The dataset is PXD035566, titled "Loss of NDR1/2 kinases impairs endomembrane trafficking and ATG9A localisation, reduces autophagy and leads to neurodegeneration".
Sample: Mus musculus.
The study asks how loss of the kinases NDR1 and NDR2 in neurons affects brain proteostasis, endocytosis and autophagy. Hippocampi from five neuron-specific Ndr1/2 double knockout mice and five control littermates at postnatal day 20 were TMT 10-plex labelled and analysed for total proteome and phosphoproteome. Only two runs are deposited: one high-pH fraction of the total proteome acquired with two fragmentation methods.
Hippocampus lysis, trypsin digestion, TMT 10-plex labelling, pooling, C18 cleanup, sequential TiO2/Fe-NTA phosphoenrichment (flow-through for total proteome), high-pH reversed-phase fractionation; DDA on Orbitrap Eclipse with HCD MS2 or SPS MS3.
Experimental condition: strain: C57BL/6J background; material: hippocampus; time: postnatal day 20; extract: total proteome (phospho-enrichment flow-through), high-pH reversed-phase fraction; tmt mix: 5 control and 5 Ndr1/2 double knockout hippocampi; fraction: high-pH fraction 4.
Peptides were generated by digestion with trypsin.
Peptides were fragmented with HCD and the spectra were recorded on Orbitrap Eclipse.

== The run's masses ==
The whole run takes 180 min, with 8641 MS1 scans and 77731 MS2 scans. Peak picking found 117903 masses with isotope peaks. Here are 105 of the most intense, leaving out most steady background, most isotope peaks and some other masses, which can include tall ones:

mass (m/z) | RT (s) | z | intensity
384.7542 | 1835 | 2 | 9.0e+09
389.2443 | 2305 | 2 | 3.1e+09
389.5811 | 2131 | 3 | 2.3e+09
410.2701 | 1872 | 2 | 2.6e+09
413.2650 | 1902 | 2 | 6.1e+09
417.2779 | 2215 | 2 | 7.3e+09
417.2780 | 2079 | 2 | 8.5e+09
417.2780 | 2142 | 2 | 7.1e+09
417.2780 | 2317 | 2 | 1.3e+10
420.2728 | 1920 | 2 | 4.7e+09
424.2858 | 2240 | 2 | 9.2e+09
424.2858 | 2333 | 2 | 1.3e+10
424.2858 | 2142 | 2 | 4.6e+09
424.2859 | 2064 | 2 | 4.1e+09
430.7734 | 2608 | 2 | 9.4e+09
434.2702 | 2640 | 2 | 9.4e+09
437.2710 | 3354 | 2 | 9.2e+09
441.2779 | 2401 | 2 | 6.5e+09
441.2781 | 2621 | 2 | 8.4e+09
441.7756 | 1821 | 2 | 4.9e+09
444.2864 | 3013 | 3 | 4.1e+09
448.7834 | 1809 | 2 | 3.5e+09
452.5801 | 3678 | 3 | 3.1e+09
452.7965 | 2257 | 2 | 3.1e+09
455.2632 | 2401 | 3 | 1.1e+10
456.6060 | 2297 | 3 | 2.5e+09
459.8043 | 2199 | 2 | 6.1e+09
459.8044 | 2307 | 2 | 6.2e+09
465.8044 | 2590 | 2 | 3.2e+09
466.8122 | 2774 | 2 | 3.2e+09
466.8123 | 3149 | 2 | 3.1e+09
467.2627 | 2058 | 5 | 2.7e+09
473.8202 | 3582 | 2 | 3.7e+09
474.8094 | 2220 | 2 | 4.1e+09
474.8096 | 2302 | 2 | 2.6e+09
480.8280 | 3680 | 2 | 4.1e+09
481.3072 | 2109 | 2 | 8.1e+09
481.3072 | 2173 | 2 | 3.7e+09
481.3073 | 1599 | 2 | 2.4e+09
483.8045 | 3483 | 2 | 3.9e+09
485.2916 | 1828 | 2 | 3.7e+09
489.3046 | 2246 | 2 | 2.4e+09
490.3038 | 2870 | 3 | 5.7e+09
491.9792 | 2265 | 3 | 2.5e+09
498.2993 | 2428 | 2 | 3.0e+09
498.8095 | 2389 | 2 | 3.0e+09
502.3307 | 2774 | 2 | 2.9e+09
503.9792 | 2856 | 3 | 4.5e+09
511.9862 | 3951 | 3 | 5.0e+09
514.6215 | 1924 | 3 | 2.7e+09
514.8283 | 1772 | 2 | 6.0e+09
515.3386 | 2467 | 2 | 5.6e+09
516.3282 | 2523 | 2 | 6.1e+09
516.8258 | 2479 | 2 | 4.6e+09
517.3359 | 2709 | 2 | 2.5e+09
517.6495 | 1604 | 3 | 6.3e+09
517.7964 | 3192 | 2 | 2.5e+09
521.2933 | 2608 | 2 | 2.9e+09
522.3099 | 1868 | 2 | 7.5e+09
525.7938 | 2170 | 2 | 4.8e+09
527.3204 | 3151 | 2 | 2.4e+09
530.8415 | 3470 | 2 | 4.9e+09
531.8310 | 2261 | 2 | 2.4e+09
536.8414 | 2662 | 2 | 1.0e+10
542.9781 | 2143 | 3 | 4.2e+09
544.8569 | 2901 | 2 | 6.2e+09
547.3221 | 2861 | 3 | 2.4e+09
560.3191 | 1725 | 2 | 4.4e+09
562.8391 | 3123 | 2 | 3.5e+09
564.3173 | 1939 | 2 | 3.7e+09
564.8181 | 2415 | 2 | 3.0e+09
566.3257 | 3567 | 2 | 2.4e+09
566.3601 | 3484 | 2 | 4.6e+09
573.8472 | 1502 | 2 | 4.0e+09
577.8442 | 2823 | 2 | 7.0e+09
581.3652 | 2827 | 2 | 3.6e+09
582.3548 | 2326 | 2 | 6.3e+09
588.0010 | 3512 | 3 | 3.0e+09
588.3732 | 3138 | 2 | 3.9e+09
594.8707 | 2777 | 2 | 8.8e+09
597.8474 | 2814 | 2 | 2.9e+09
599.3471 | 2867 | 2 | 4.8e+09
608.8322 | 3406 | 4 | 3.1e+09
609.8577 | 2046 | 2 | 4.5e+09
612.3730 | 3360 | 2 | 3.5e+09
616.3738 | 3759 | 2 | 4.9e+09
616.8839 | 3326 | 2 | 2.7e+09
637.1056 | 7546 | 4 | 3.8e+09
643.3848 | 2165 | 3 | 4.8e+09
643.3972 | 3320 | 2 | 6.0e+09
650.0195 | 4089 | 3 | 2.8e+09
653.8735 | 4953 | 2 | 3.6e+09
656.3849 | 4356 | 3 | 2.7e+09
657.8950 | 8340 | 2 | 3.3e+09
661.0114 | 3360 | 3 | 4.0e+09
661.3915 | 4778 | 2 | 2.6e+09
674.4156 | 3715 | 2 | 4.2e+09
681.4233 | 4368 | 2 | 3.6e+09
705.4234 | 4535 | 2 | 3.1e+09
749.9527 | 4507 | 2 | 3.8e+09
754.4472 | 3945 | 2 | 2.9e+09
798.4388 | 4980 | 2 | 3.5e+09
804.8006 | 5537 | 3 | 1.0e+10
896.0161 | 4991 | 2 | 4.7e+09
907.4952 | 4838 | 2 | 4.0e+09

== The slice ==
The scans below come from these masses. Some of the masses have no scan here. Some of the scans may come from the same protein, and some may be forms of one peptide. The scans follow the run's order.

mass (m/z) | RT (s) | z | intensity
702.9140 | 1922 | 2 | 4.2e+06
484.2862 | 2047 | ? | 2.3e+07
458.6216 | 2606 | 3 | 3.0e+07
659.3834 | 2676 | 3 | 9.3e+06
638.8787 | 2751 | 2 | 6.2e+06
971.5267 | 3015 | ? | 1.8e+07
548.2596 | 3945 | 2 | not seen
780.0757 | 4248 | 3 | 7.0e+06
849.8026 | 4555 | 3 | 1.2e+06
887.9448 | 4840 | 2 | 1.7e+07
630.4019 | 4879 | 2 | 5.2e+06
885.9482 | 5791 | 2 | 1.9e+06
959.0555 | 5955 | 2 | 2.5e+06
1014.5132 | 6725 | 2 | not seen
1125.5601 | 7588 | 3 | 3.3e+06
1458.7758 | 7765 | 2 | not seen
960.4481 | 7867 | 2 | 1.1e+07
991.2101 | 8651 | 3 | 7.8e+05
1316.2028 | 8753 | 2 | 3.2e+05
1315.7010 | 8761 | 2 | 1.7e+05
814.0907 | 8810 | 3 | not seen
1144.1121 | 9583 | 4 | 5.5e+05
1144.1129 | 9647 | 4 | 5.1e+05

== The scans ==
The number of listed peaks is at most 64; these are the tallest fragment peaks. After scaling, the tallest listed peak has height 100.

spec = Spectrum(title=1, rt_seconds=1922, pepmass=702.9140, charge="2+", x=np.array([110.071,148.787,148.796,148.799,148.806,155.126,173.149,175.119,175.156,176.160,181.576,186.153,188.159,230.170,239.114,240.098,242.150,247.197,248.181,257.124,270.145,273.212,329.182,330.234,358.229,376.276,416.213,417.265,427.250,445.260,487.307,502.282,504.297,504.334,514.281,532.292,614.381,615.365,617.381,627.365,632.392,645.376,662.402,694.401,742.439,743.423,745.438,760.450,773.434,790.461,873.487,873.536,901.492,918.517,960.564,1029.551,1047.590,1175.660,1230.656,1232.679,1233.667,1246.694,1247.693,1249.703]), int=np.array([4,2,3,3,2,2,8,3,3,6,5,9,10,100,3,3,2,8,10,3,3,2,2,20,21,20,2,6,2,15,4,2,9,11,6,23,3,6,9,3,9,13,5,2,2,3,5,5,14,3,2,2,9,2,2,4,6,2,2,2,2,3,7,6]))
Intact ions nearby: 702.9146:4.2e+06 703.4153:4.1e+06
Suggested sequence: (+229.16)-QSSLQQQK(+229.16)
Confidence: 99%
Also possible: n/a
From: Nesprin-1 (Syne1, Q6ZWR6)
Peak annotations: y1 376.276; y2 504.334; y3 632.392; y4 760.450; y5 873.536; y6 960.564; y7 1047.590; b1 358.229; b2 445.260; b3 532.292; b4 645.376; b5 773.434; b6 901.492; b7 1029.551; y2-NH3 487.307; y3-H2O 614.381; y3-NH3 615.365; y4-H2O 742.439; y4-NH3 743.423; b2-H2O 427.250; b3-H2O 514.281; b4-H2O 627.365; a1 330.234; a2 417.265; a3 504.297; a4 617.381; a5 745.438; p-NH3++ 694.401; internal LQ 242.150; internal QQ 257.124; internal SLQ 329.182; internal SSLQ 416.213; tag ion 230.170

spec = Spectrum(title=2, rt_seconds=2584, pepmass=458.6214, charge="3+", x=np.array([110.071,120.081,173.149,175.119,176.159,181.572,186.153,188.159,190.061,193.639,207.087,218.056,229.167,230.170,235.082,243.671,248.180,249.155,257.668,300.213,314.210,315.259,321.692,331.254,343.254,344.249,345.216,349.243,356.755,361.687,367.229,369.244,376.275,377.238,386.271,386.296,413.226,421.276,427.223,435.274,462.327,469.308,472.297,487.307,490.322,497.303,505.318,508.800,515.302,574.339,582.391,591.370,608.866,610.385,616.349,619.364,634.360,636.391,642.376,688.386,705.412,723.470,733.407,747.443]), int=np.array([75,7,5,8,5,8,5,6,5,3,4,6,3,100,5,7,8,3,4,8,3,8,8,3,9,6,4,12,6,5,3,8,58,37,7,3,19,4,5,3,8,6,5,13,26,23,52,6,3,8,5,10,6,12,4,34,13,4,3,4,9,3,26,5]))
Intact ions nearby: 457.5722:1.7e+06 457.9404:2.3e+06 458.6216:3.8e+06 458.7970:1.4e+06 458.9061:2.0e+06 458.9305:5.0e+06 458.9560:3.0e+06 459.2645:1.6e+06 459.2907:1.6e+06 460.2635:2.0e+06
Suggested sequence: (+229.16)-RQLLEEK(+229.16)
Confidence: 50%
Also possible: (+229.16)-RQLIEEK(+229.16), 50%
Leucine and isoleucine cannot be told apart here.
From: Nesprin-1 (Syne1, Q6ZWR6) (or a close relative)
Peak annotations for the first candidate: y1 376.275; y2 505.318; y3 634.360; y4 747.443; b1 386.271; b1++ 193.639; b2++ 257.668; b3++ 314.210; b5++ 435.274; y2-H2O 487.307; y3-H2O 616.349; b2-NH3 497.303; b2-NH3++ 249.155; b3-NH3 610.385; b4-NH3 723.470; tag ion 230.170

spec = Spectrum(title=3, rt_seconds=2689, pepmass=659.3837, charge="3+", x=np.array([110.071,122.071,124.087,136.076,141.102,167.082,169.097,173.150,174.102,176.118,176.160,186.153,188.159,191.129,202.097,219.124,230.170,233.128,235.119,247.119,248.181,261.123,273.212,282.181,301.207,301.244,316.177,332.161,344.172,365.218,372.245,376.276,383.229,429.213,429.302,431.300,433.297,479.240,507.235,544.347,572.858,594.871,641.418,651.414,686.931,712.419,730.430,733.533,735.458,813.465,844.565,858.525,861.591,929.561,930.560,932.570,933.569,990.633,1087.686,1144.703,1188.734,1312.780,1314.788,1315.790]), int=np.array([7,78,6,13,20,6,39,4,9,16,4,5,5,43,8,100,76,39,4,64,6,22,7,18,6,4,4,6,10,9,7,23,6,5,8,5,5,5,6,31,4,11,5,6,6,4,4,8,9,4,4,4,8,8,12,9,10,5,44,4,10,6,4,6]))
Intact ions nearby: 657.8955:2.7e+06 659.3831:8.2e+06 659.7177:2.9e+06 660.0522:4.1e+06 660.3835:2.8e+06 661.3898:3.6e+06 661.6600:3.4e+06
Suggested sequence: (+229.16)-AASM(+15.99)HLEEQK(+229.16)K(+229.16) isolated at M+1
Confidence: 35%
Also possible: n/a
From: Nesprin-1 (Syne1, Q6ZWR6), if the peptide is right
Peak annotations: y1 376.276; y2 733.533; y3 861.591; y3++ 431.300; y4 990.633; b1 301.207; b2 372.245; y3-NH3 844.565; a1 273.212; imm. H 110.071; tag ion 230.170

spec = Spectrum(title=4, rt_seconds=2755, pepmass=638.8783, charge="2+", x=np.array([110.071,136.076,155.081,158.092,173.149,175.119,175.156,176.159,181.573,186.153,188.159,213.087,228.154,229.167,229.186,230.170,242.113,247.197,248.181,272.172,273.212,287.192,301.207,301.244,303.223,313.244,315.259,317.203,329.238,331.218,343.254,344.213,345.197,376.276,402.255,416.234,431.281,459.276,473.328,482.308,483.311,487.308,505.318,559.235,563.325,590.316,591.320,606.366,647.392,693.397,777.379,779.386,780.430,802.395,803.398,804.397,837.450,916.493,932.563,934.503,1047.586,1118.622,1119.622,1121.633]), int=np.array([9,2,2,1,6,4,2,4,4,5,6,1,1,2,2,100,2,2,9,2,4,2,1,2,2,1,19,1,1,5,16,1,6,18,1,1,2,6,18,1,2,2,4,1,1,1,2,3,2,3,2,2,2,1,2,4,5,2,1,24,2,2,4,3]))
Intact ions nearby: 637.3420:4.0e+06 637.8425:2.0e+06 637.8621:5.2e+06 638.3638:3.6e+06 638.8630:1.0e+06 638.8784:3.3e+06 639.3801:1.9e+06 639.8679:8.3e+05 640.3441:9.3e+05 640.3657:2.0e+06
Suggested sequence: (+229.16)-LPGSSTEK(+229.16)
Confidence: 99%
Also possible: n/a
From: Nesprin-1 (Syne1, Q6ZWR6)
Peak annotations: y1 376.276; y2 505.318; y3 606.366; y4 693.397; y5 780.430; y6 837.450; y7 934.503; b1 343.254; y2-H2O 487.308; y7-H2O 916.493; a1 315.259; internal PGS 242.113; internal PGSSTE 559.235; tag ion 230.170

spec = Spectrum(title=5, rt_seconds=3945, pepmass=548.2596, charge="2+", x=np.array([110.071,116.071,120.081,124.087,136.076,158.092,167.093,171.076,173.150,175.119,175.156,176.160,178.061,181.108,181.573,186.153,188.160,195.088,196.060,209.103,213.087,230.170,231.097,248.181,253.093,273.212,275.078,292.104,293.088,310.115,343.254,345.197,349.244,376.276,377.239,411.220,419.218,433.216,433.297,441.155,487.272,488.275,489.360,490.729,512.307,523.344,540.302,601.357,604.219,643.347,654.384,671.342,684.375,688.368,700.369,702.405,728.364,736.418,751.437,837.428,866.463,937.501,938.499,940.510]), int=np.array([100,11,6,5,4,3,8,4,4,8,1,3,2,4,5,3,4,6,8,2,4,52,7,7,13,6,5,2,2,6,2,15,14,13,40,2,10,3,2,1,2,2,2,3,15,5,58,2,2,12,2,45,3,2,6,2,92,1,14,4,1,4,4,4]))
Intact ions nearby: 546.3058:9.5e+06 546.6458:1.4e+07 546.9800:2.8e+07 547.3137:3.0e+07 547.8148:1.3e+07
Suggested sequence: (+229.16)-FYMGHDP
Confidence: 99%
Also possible: n/a
From: NADH dehydrogenase [ubiquinone] 1 alpha subcomplex subunit 6 (Ndufa6, Q9CQZ5)
Peak annotations: y1 116.071; y2 231.097; b1 377.239; b2 540.302; b3 671.342; b4 728.364; b5++ 433.216; b6++ 490.729; y2-H2O 213.087; a1 349.244; a2 512.307; a3 643.347; a4 700.369; internal GH-CO 167.093; internal GH 195.088; internal HD 253.093; internal GHD 310.115; internal MGHD 441.155; imm. H 110.071; imm. F 120.081; imm. Y 136.076; tag ion 230.170

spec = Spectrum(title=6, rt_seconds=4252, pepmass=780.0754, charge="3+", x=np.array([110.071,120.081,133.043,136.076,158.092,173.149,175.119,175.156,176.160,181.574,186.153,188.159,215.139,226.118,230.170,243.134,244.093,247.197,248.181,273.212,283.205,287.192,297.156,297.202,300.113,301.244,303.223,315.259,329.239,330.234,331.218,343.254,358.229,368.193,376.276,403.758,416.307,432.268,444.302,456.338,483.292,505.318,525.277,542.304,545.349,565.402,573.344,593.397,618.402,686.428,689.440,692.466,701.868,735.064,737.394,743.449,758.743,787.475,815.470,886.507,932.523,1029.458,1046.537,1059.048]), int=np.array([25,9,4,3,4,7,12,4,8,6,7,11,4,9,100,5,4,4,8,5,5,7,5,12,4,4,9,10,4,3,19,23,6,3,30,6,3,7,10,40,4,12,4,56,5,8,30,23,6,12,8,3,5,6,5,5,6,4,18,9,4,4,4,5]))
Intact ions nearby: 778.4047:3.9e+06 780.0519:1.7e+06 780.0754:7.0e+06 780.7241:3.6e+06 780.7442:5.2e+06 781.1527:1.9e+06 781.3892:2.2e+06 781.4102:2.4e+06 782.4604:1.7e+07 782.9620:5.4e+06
Suggested sequence: (+229.16)-TLEIEAC(+57.02)RGM(+15.99)NEALEK(+229.16)
Confidence: 99%
Also possible: n/a
From: Neurofilament light polypeptide (Nefl, P08551)
Peak annotations: y1 376.276; y2 505.318; y3 618.402; y4 689.440; y6 932.523; b1 331.218; b2 444.302; b3 573.344; b4 686.428; b5 815.470; b6 886.507; b7 1046.537; a1 303.223; a2 416.307; a3 545.349; a5 787.475; p-CH4SO+++ 758.743; imm. C(cam) 133.043; tag ion 230.170

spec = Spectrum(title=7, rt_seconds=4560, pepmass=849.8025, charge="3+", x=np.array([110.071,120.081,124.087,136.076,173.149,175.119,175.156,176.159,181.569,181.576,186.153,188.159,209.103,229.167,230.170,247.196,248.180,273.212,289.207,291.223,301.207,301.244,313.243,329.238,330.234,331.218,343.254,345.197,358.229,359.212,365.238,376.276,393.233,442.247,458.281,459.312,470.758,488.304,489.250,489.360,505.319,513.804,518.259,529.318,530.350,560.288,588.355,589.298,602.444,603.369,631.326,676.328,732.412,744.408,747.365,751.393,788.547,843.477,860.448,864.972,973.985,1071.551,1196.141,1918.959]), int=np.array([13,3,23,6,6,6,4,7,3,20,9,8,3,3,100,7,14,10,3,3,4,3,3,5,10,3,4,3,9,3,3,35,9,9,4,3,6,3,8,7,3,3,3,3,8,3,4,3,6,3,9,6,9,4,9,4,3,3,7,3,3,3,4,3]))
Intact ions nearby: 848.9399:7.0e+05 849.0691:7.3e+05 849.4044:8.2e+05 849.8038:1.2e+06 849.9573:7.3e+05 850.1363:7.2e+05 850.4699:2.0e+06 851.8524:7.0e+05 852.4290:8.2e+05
Suggested sequence: (+229.16)-QC(+57.02)ASAIQRQEEQTSVLLK(+229.16)
Confidence: 99%
Also possible: n/a
From: Nesprin-1 (Syne1, Q6ZWR6)
Peak annotations: y1 376.276; y2 489.360; y3 602.444; y5 788.547; b1 358.229; b2 518.259; b3 589.298; b4 676.328; b5 747.365; b6 860.448; a1 330.234; tag ion 230.170

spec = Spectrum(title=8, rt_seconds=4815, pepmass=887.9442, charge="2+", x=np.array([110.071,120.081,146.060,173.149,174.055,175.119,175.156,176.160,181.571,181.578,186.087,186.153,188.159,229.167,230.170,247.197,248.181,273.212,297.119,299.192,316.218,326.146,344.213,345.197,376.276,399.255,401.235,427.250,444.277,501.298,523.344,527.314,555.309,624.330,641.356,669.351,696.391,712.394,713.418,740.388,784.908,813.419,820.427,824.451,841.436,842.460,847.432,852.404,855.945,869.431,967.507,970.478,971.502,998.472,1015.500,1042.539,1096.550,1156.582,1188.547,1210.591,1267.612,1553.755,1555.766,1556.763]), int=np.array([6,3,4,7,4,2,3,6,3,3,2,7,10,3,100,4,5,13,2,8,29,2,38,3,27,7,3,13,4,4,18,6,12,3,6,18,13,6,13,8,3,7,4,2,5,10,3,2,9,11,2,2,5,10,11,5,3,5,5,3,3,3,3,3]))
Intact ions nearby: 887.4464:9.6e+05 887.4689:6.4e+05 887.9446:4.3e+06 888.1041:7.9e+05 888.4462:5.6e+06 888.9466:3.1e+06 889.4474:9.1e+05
Suggested sequence: (+229.16)-NM(+15.99)QNAEEW(+3.99)FK(+229.16)
Confidence: 90%
Also possible: n/a
From: Neurofilament light polypeptide (Nefl, P08551)
Peak annotations: y1 376.276; y2 523.344; y3 713.418; y4 842.460; y5 971.502; y6 1042.539; y7 1156.582; b1 344.213; y3-NH3 696.391; y4-H2O 824.451; y8-NH3 1267.612; b2-CH4SO 427.250; b3-CH4SO 555.309; b4-CH4SO 669.351; b5-CH4SO 740.388; b6-CH4SO 869.431; b7-CH4SO 998.472; b8-CH4SO 1188.547; a1 316.218; p-CH4SO++ 855.945; imm. F 120.081; tag ion 230.170

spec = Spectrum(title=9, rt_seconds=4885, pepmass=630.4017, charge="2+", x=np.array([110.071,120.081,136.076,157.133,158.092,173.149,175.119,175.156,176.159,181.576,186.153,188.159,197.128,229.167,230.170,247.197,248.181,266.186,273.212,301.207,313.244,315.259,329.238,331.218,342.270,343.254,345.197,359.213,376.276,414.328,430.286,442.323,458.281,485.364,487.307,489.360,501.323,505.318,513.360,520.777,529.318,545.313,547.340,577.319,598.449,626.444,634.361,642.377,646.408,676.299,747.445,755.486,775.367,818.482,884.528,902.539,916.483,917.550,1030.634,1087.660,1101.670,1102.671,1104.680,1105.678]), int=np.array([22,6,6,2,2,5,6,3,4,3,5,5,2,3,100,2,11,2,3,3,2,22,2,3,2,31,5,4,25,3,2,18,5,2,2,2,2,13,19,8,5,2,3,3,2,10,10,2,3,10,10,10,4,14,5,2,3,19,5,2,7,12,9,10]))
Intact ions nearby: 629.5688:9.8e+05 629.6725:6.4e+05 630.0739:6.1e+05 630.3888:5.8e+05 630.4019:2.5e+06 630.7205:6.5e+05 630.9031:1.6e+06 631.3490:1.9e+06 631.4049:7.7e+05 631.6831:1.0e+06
Suggested sequence: (+229.16)-IVALEEK(+229.16)
Confidence: 95%
Also possible: n/a
From: Nesprin-1 (Syne1, Q6ZWR6) (or a close relative)
Peak annotations: y1 376.276; y2 505.318; y3 634.361; y4 747.445; y5 818.482; y6 917.550; b1 343.254; b2 442.323; b3 513.360; b4 626.444; b5 755.486; b6 884.528; y2-H2O 487.307; a1 315.259; a2 414.328; a3 485.364; a4 598.449; tag ion 230.170

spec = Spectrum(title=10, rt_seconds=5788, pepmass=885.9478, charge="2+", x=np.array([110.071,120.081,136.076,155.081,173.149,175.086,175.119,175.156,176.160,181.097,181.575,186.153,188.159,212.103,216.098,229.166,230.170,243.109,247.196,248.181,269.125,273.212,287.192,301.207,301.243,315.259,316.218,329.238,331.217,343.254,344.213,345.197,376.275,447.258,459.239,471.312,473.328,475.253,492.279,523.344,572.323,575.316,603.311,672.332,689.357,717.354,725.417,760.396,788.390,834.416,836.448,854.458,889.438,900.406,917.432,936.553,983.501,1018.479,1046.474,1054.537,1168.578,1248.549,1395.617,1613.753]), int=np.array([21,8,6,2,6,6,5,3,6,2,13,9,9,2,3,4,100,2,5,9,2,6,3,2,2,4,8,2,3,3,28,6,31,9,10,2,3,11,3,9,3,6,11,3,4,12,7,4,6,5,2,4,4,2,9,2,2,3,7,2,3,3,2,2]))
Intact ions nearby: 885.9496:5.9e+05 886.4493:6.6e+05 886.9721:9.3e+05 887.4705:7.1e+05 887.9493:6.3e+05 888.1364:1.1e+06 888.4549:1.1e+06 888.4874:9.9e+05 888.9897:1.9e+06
Compared with scan 8, this peptide measures about 3.99 Da lighter. Shared peaks include scan 8's b1, y1 and y2.
Suggested sequence: (+229.16)-NMQNAEEW(+15.99)FK(+229.16)
Confidence: 90%
Also possible: n/a
From: Neurofilament light polypeptide (Nefl, P08551)
Peak annotations: y1 376.275; y2 523.344; y3 725.417; y4 854.458; y5 983.501; y6 1054.537; y7 1168.578; b1 344.213; b2 475.253; b3 603.311; b4 717.354; b5 788.390; b6 917.432; b7 1046.474; b8 1248.549; b9 1395.617; y4-H2O 836.448; b6-NH3 900.406; a1 316.218; a2 447.258; a3 575.316; a4 689.357; a5 760.396; a6 889.438; a7 1018.479; imm. F 120.081; tag ion 230.170

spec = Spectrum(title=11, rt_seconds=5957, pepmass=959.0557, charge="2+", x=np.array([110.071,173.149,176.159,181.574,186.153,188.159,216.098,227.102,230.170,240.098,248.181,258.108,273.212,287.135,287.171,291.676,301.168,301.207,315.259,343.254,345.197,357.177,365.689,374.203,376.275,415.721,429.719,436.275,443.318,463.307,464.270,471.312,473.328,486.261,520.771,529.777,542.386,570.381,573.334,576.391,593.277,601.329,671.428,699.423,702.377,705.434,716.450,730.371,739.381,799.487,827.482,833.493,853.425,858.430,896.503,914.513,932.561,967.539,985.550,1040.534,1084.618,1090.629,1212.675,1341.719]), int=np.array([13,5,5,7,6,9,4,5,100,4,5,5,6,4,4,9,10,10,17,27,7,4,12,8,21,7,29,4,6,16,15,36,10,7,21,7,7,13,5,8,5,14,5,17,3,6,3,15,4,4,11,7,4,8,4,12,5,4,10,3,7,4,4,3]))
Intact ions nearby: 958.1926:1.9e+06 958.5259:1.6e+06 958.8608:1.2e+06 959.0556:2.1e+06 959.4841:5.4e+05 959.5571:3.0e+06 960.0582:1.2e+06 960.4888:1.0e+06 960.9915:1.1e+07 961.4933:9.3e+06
Suggested sequence: (+229.16)-LQVEQSAVQELSK(+229.16)
Confidence: 99%
Also possible: n/a
From: Nesprin-1 (Syne1, Q6ZWR6)
Peak annotations: y1 376.275; y2 463.307; y3 576.391; y4 705.434; y5 833.493; y6 932.561; y8 1090.629; b1 343.254; b2 471.312; b3 570.381; b4 699.423; b5 827.482; b6 914.513; b7 985.550; b8 1084.618; b9 1212.675; b10 1341.719; y9-NH3++ 601.329; b6-H2O 896.503; b7-H2O 967.539; a1 315.259; a2 443.318; a3 542.386; a4 671.428; a5 799.487; internal QSA 287.135; internal QVE 357.177; tag ion 230.170

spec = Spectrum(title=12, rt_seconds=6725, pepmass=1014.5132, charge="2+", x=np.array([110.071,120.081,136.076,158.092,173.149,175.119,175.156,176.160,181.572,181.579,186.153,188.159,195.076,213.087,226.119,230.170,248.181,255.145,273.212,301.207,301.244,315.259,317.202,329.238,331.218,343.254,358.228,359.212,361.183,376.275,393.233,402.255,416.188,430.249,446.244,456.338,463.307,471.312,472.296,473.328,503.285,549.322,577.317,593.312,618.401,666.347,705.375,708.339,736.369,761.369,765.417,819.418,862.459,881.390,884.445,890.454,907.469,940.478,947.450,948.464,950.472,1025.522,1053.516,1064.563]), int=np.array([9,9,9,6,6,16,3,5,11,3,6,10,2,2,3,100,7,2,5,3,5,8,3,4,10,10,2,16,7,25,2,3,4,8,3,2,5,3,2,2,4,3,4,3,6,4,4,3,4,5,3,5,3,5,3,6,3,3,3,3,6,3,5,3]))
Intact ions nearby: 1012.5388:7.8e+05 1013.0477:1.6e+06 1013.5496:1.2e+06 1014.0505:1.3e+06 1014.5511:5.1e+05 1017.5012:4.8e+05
Suggested sequence: (+229.16)-ELC(+57.02)EWLTQM(+15.99)ESK(+229.16)
Confidence: 99%
Also possible: n/a
From: Nesprin-1 (Syne1, Q6ZWR6)
Peak annotations: y1 376.275; y2 463.307; b1 359.212; b2 472.296; b4 761.369; b5 947.450; y6-H2O 950.472; a1 331.218; tag ion 230.170

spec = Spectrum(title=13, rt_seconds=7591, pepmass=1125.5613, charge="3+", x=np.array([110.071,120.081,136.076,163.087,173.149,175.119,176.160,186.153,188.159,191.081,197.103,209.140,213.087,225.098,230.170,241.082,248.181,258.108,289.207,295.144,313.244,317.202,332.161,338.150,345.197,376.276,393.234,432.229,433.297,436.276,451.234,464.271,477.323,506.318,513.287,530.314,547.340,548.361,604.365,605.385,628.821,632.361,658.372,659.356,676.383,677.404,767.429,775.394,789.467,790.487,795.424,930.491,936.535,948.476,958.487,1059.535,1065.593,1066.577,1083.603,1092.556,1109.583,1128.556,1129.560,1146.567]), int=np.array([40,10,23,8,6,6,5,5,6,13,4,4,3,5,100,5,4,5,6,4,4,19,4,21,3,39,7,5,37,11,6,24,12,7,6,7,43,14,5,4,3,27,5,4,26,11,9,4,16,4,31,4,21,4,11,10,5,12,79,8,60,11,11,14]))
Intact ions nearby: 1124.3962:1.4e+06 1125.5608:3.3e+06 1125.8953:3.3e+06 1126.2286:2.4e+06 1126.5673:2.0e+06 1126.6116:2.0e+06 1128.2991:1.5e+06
Suggested sequence: (+229.16)-SFPAYYTSHVQEEQTEVEETIEATK(+229.16)
Confidence: 99%
Also possible: n/a
From: Neurofilament light polypeptide (Nefl, P08551)
Peak annotations: y1 376.276; y2 477.323; y3 548.361; y4 677.404; y5 790.487; b1 317.202; b2 464.271; b4 632.361; b5 795.424; b6 958.487; b7 1059.535; b8 1146.567; b8-H2O 1128.556; a1 289.207; a2 436.276; a4 604.365; a5 767.429; a6 930.491; internal PAY 332.161; imm. H 110.071; imm. F 120.081; imm. Y 136.076; tag ion 230.170; b8-H2O 13C 1129.560

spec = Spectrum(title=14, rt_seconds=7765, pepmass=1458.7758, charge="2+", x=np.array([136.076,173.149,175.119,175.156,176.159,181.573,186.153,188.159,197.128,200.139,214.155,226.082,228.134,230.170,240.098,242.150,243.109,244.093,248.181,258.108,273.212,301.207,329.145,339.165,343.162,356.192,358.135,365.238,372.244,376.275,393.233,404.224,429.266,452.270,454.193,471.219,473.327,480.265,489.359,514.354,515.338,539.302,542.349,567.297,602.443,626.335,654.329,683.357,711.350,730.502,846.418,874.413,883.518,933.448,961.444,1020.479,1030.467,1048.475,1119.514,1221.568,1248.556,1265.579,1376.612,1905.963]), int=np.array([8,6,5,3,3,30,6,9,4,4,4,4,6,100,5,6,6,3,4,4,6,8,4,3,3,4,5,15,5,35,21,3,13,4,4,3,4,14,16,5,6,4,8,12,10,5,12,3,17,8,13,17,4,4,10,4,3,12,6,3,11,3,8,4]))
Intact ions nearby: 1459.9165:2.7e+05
Suggested sequence: (+229.16)-YSSSGYSSAEQINQDLNIQLLK(+229.16)
Confidence: 99%
Also possible: n/a
From: Protein FAM219A (Fam219a, Q9D772)
Peak annotations: y1 376.275; y2 489.359; y3 602.443; y4 730.502; b1 393.233; b2 480.265; b3 567.297; b4 654.329; b5 711.350; b6 874.413; b7 961.444; b8 1048.475; b9 1119.514; b10 1248.556; b11 1376.612; b8-H2O 1030.467; a1 365.238; a2 452.270; a3 539.302; a4 626.335; a5 683.357; a6 846.418; a7 933.448; a8 1020.479; internal IN-CO 200.139; internal QI-CO 214.155; internal IN 228.134; internal EQ-H2O 240.098; internal QI 242.150; internal NQ 243.109; internal QD 244.093; internal EQ 258.108; internal AEQ 329.145; internal DLN 343.162; internal QIN 356.192; internal NQD 358.135; internal INQD 471.219; imm. Y 136.076; tag ion 230.170

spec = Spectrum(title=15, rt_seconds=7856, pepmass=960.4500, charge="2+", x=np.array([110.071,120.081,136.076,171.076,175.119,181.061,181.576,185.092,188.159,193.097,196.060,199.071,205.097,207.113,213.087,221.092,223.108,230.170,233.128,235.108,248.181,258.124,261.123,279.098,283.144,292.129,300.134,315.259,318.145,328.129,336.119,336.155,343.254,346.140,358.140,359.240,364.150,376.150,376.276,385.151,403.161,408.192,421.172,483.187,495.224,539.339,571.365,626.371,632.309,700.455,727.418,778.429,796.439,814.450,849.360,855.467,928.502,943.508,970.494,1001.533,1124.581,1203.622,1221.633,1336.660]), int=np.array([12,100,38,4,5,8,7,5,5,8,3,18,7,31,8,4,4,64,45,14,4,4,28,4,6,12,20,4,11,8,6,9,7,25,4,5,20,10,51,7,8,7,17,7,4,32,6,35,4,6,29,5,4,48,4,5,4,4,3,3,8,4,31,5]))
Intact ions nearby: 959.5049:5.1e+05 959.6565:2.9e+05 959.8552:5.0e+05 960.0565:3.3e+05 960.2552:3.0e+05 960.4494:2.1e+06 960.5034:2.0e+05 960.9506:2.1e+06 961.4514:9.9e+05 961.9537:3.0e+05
Suggested sequence: (+42.01)-SSFGYDPYFSTSYK(+229.16)
Confidence: 99%
Also possible: n/a
From: Neurofilament light polypeptide (Nefl, P08551)
Peak annotations: y1 376.276; y2 539.339; y3 626.371; y4 727.418; y5 814.450; y7 1124.581; y8 1221.633; y9 1336.660; b3 364.150; b4 421.172; y5-H2O 796.439; y6-H2O 943.508; y8-H2O 1203.622; b2-H2O 199.071; b3-H2O 346.140; b4-H2O 403.161; a3 336.155; internal DP-CO 185.092; internal GY-CO 193.097; internal FG 205.097; internal SF-CO 207.113; internal DP 213.087; internal GY 221.092; internal PY-CO 233.128; internal SF 235.108; internal PY 261.123; internal YD 279.098; internal SFG 292.129; internal GYD 336.119; internal YDP 376.150; internal PYF 408.192; internal FGYD 483.187; internal PYFS 495.224; imm. F 120.081; imm. Y 136.076; tag ion 230.170

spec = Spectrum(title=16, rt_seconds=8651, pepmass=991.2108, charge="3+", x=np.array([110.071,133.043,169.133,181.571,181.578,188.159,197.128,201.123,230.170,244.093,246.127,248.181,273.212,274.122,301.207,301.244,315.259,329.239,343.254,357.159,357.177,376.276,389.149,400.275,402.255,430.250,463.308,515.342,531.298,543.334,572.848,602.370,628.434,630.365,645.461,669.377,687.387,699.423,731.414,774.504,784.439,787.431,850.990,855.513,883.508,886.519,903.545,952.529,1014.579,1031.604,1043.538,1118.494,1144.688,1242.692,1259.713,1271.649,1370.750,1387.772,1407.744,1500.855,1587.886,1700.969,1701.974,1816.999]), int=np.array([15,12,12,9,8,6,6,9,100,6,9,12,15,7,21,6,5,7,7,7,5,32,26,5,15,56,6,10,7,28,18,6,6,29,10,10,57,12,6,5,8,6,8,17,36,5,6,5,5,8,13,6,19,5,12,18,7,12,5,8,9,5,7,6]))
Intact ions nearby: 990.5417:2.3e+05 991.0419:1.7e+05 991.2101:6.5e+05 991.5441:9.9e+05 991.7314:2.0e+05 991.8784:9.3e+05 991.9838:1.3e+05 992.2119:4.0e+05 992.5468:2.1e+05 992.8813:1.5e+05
Suggested sequence: (+229.16)-AELSGPVC(+57.02)LDLSLQDIQEEIRK(+229.16)
Confidence: 99%
Also possible: n/a
From: Nesprin-1 (Syne1, Q6ZWR6)
Peak annotations: y1 376.276; y3 645.461; y4 774.504; y5 903.545; y6 1031.604; y7 1144.688; y7++ 572.848; y8 1259.713; y9 1387.772; y10 1500.855; y11 1587.886; y12 1700.969; y12++ 850.990; b1 301.207; b2 430.250; b3 543.334; b4 630.365; b5 687.387; b6 784.439; b7 883.508; b8 1043.538; b10 1271.649; y3-NH3 628.434; y5-NH3 886.519; y6-NH3 1014.579; y8-NH3 1242.692; y9-NH3 1370.750; b5-H2O 669.377; a1 273.212; a2 402.255; a3 515.342; a4 602.370; a7 855.513; internal PV-CO 169.133; internal PV 197.128; internal LS 201.123; internal QD 244.093; internal C(+57.02)L-CO 246.127; internal C(+57.02)L 274.122; internal PVC(+57.02) 357.159; internal LQD 357.177; internal C(+57.02)LD 389.149; imm. C(cam) 133.043; tag ion 230.170; y12 13C 1701.974

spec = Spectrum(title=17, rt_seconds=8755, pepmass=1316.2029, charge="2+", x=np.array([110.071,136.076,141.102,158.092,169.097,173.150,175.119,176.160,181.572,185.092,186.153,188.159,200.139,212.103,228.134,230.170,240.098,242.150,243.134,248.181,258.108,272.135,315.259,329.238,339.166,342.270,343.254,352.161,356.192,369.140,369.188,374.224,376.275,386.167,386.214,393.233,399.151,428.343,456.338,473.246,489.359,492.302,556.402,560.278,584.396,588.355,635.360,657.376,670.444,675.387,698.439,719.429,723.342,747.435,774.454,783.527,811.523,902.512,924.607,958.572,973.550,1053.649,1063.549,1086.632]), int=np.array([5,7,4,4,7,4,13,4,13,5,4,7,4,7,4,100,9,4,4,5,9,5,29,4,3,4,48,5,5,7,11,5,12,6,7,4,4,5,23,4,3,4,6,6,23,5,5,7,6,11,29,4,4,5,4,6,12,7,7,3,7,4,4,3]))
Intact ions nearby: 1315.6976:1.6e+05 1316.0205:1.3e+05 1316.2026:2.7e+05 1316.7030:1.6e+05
Suggested sequence: (+229.16)-LLQNILEQEQEQVLYSSPNR isolated at M+1
Confidence: 99%
Also possible: n/a
From: Nesprin-1 (Syne1, Q6ZWR6)
Peak annotations: y1 175.119; y3 386.214; y4 473.246; y5 560.278; y6 723.342; y9 1063.549; b1 343.254; b2 456.338; b3 584.396; b4 698.439; b5 811.523; b6 924.607; b7 1053.649; y1-NH3 158.092; y2-NH3 272.135; y3-NH3 369.188; a1 315.259; a2 428.343; a3 556.402; a4 670.444; a5 783.527; internal SP 185.092; internal NI-CO 200.139; internal PN 212.103; internal NI 228.134; internal EQ-H2O 240.098; internal LQ 242.150; internal LE 243.134; internal EQ 258.108; internal LQN 356.192; internal QEQ 386.167; imm. Y 136.076; tag ion 230.170

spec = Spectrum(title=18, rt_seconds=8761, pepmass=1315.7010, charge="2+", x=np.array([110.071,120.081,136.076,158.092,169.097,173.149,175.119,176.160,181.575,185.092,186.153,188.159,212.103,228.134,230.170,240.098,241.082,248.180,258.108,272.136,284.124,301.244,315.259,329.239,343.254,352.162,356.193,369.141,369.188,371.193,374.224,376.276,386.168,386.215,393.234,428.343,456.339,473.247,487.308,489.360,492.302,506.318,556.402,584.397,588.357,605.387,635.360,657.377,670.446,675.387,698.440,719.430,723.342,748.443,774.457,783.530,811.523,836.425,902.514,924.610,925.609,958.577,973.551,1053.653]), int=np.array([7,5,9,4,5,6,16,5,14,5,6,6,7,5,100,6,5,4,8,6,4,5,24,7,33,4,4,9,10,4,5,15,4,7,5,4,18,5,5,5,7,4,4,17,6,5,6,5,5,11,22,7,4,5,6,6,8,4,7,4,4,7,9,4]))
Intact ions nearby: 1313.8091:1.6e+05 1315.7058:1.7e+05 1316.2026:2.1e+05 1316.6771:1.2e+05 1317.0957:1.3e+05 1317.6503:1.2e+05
Suggested sequence: (+229.16)-LLQNILEQEQEQVLYSSPNR
Confidence: 99%
Also possible: n/a
From: Nesprin-1 (Syne1, Q6ZWR6)
Peak annotations: y1 175.119; y3 386.215; y4 473.247; y6 723.342; y7 836.425; b1 343.254; b2 456.339; b3 584.397; b4 698.440; b5 811.523; b6 924.610; b7 1053.653; y1-NH3 158.092; y2-NH3 272.136; y3-NH3 369.188; a1 315.259; a2 428.343; a3 556.402; a4 670.446; a5 783.530; internal LQN 356.193; internal LEQ 371.193; internal QEQ 386.168; imm. Y 136.076; tag ion 230.170; b6 13C 925.609

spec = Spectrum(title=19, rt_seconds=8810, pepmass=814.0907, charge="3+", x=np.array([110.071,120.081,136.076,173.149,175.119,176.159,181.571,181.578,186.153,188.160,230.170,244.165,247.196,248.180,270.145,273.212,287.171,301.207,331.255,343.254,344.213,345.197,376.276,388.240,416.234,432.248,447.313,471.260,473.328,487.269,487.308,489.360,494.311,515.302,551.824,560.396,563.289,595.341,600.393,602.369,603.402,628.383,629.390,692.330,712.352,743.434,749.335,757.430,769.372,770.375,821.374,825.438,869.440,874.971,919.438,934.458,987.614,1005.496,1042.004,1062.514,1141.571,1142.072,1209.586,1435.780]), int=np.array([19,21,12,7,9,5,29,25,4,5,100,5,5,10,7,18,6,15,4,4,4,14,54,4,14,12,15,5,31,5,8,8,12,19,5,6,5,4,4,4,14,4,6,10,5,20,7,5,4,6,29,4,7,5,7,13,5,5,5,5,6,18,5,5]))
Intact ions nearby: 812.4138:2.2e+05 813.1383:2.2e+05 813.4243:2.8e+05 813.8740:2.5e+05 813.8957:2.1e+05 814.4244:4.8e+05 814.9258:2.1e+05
Suggested sequence: (+229.16)-AMMEEIAGFEDRLDNLK(+229.16)
Confidence: 99%
Also possible: n/a
From: Nesprin-1 (Syne1, Q6ZWR6)
Peak annotations: y1 376.276; y2 489.360; y3 603.402; y6 987.614; y6++ 494.311; y7++ 551.824; y10 1435.780; y13++ 874.971; b1 301.207; b2 432.248; b3 563.289; b4 692.330; b5 821.374; b6 934.458; b7 1005.496; b8 1062.514; b9 1209.586; b14++ 919.438; a1 273.212; imm. F 120.081; tag ion 230.170

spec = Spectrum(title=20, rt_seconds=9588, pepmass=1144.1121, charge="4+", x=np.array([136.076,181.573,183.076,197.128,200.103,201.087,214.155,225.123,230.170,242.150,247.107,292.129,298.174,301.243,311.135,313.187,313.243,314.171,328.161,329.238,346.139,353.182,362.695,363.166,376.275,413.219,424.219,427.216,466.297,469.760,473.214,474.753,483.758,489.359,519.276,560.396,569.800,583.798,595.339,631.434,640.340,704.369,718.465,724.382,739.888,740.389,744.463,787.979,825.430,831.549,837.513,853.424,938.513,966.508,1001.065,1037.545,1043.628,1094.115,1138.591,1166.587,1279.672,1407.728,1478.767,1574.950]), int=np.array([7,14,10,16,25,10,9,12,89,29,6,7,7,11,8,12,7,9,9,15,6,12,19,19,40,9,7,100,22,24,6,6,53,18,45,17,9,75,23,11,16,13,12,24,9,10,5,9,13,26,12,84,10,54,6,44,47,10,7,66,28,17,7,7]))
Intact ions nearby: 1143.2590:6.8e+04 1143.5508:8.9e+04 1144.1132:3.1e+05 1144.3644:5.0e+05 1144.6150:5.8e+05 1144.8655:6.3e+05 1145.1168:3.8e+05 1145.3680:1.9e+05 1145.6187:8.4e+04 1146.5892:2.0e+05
Suggested sequence: (+229.16)-VHEEEIAELQAQIQYAQISVEM(+15.99)DVSSK(+229.16)PDLSAALK(+229.16)
Confidence: 99%
Also possible: n/a
From: Neurofilament light polypeptide (Nefl, P08551)
Peak annotations: y1 376.275; y2 489.359; y3 560.396; y4 631.434; y5 718.465; y6 831.549; y8 1043.628; y10++ 744.463; y11 1574.950; y11++ 787.979; y12++ 837.513; b1 329.238; b2 466.297; b3 595.339; b3++ 298.174; b4 724.382; b4++ 362.695; b5 853.424; b5++ 427.216; b6 966.508; b6++ 483.758; b7 1037.545; b7++ 519.276; b8 1166.587; b8++ 583.798; b9 1279.672; b9++ 640.340; b10 1407.728; b10++ 704.369; b11 1478.767; b11++ 739.888; b6-H2O++ 474.753; a1 301.243; a5 825.430; a6 938.513; a8 1138.591; internal AE-H2O 183.076; internal QA 200.103; internal AE 201.087; internal LQ-CO 214.155; internal LQ 242.150; internal QY 292.129; internal LQA 313.187; internal EIA 314.171; internal QAQ 328.161; internal QYA 363.166; imm. Y 136.076; tag ion 230.170; b11++ 13C 740.389

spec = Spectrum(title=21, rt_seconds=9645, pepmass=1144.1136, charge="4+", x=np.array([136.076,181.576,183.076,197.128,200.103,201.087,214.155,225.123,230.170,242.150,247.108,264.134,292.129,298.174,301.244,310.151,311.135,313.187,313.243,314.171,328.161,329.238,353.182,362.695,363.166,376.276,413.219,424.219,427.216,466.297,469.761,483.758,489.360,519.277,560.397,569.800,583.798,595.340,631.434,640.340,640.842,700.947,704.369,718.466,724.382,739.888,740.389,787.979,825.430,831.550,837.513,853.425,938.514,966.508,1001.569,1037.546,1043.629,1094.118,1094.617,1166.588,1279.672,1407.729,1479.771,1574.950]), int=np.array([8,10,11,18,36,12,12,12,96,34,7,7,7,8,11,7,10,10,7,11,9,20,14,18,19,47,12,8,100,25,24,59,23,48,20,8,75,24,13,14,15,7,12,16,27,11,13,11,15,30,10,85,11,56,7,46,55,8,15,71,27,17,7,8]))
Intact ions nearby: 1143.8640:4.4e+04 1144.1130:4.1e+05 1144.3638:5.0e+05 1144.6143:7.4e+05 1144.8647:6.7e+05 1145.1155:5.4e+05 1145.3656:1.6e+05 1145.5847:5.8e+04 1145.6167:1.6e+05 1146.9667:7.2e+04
The same precursor as scan 20. Shared peaks include scan 20's y3, y4, y5, y6, y8, y11, y11++ and y12++.
Suggested sequence: (+229.16)-VHEEEIAELQAQIQYAQISVEM(+15.99)DVSSK(+229.16)PDLSAALK(+229.16)
Confidence: 99%
Also possible: n/a
From: Neurofilament light polypeptide (Nefl, P08551)
Peak annotations: y1 376.276; y2 489.360; y3 560.397; y4 631.434; y5 718.466; y6 831.550; y8 1043.629; y9++ 700.947; y11 1574.950; y11++ 787.979; y12++ 837.513; b1 329.238; b2 466.297; b3 595.340; b3++ 298.174; b4 724.382; b4++ 362.695; b5 853.425; b5++ 427.216; b6 966.508; b6++ 483.758; b7 1037.546; b7++ 519.277; b8 1166.588; b8++ 583.798; b9 1279.672; b9++ 640.340; b10 1407.729; b10++ 704.369; b11++ 739.888; a1 301.244; a5 825.430; a6 938.514; internal AE-H2O 183.076; internal QA 200.103; internal AE 201.087; internal LQ-CO 214.155; internal LQ 242.150; internal QY-CO 264.134; internal QY 292.129; internal LQA 313.187; internal EIA 314.171; internal QAQ 328.161; internal QYA 363.166; imm. Y 136.076; tag ion 230.170; b9++ 13C 640.842; b11++ 13C 740.389

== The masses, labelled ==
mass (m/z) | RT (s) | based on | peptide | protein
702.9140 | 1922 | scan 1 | (+229.16)-QSSLQQQK(+229.16) | Syne1
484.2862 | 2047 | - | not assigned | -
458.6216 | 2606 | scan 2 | (+229.16)-RQLLEEK(+229.16) (I or L uncertain) | Syne1 (or a close relative)
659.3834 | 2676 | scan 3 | (+229.16)-AASM(+15.99)HLEEQK(+229.16)K(+229.16) isolated at M+1 (only a guess) | Syne1, if the peptide is right
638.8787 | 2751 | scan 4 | (+229.16)-LPGSSTEK(+229.16) | Syne1
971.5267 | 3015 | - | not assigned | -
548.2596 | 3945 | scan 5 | (+229.16)-FYMGHDP | Ndufa6
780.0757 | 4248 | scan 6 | (+229.16)-TLEIEAC(+57.02)RGM(+15.99)NEALEK(+229.16) | Nefl
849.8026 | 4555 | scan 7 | (+229.16)-QC(+57.02)ASAIQRQEEQTSVLLK(+229.16) | Syne1
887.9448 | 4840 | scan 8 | (+229.16)-NM(+15.99)QNAEEW(+3.99)FK(+229.16) | Nefl
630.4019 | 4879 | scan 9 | (+229.16)-IVALEEK(+229.16) | Syne1 (or a close relative)
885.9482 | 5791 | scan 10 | (+229.16)-NMQNAEEW(+15.99)FK(+229.16) | Nefl
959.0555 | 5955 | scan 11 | (+229.16)-LQVEQSAVQELSK(+229.16) | Syne1
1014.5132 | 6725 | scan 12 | (+229.16)-ELC(+57.02)EWLTQM(+15.99)ESK(+229.16) | Syne1
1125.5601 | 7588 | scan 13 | (+229.16)-SFPAYYTSHVQEEQTEVEETIEATK(+229.16) | Nefl
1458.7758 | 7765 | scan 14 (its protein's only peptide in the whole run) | (+229.16)-YSSSGYSSAEQINQDLNIQLLK(+229.16) | Fam219a (rests on one peptide)
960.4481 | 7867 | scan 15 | (+42.01)-SSFGYDPYFSTSYK(+229.16) | Nefl
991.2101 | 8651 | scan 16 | (+229.16)-AELSGPVC(+57.02)LDLSLQDIQEEIRK(+229.16) | Syne1
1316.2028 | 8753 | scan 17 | (+229.16)-LLQNILEQEQEQVLYSSPNR isolated at M+1 | Syne1
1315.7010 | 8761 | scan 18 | (+229.16)-LLQNILEQEQEQVLYSSPNR | Syne1
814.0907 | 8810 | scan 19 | (+229.16)-AMMEEIAGFEDRLDNLK(+229.16) | Syne1
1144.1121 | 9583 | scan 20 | (+229.16)-VHEEEIAELQAQIQYAQISVEM(+15.99)DVSSK(+229.16)PDLSAALK(+229.16) | Nefl
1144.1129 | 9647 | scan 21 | (+229.16)-VHEEEIAELQAQIQYAQISVEM(+15.99)DVSSK(+229.16)PDLSAALK(+229.16) | Nefl

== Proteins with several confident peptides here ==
- Scans 1, 2, 4, 7, 9, 11, 12, 16, 17, 18 and 19: 10 peptides of Nesprin-1 (Syne1, Q6ZWR6). These scans cover residues 3966-3982, 4903-4924, 5157-5163, 5232-5239, 6074-6080, 6237-6244, 6315-6334, 6553-6565, 7253-7270 and 7794-7805 of its 8799 residues. 2 of the peptides could also come from a close relative. Scan 3 may belong here too.
- Scans 6, 8, 10, 13, 15, 20 and 21: 5 peptides of Neurofilament light polypeptide (Nefl, P08551). These scans cover residues 2-15, 226-260, 273-282, 317-332 and 439-463 of its 543 residues.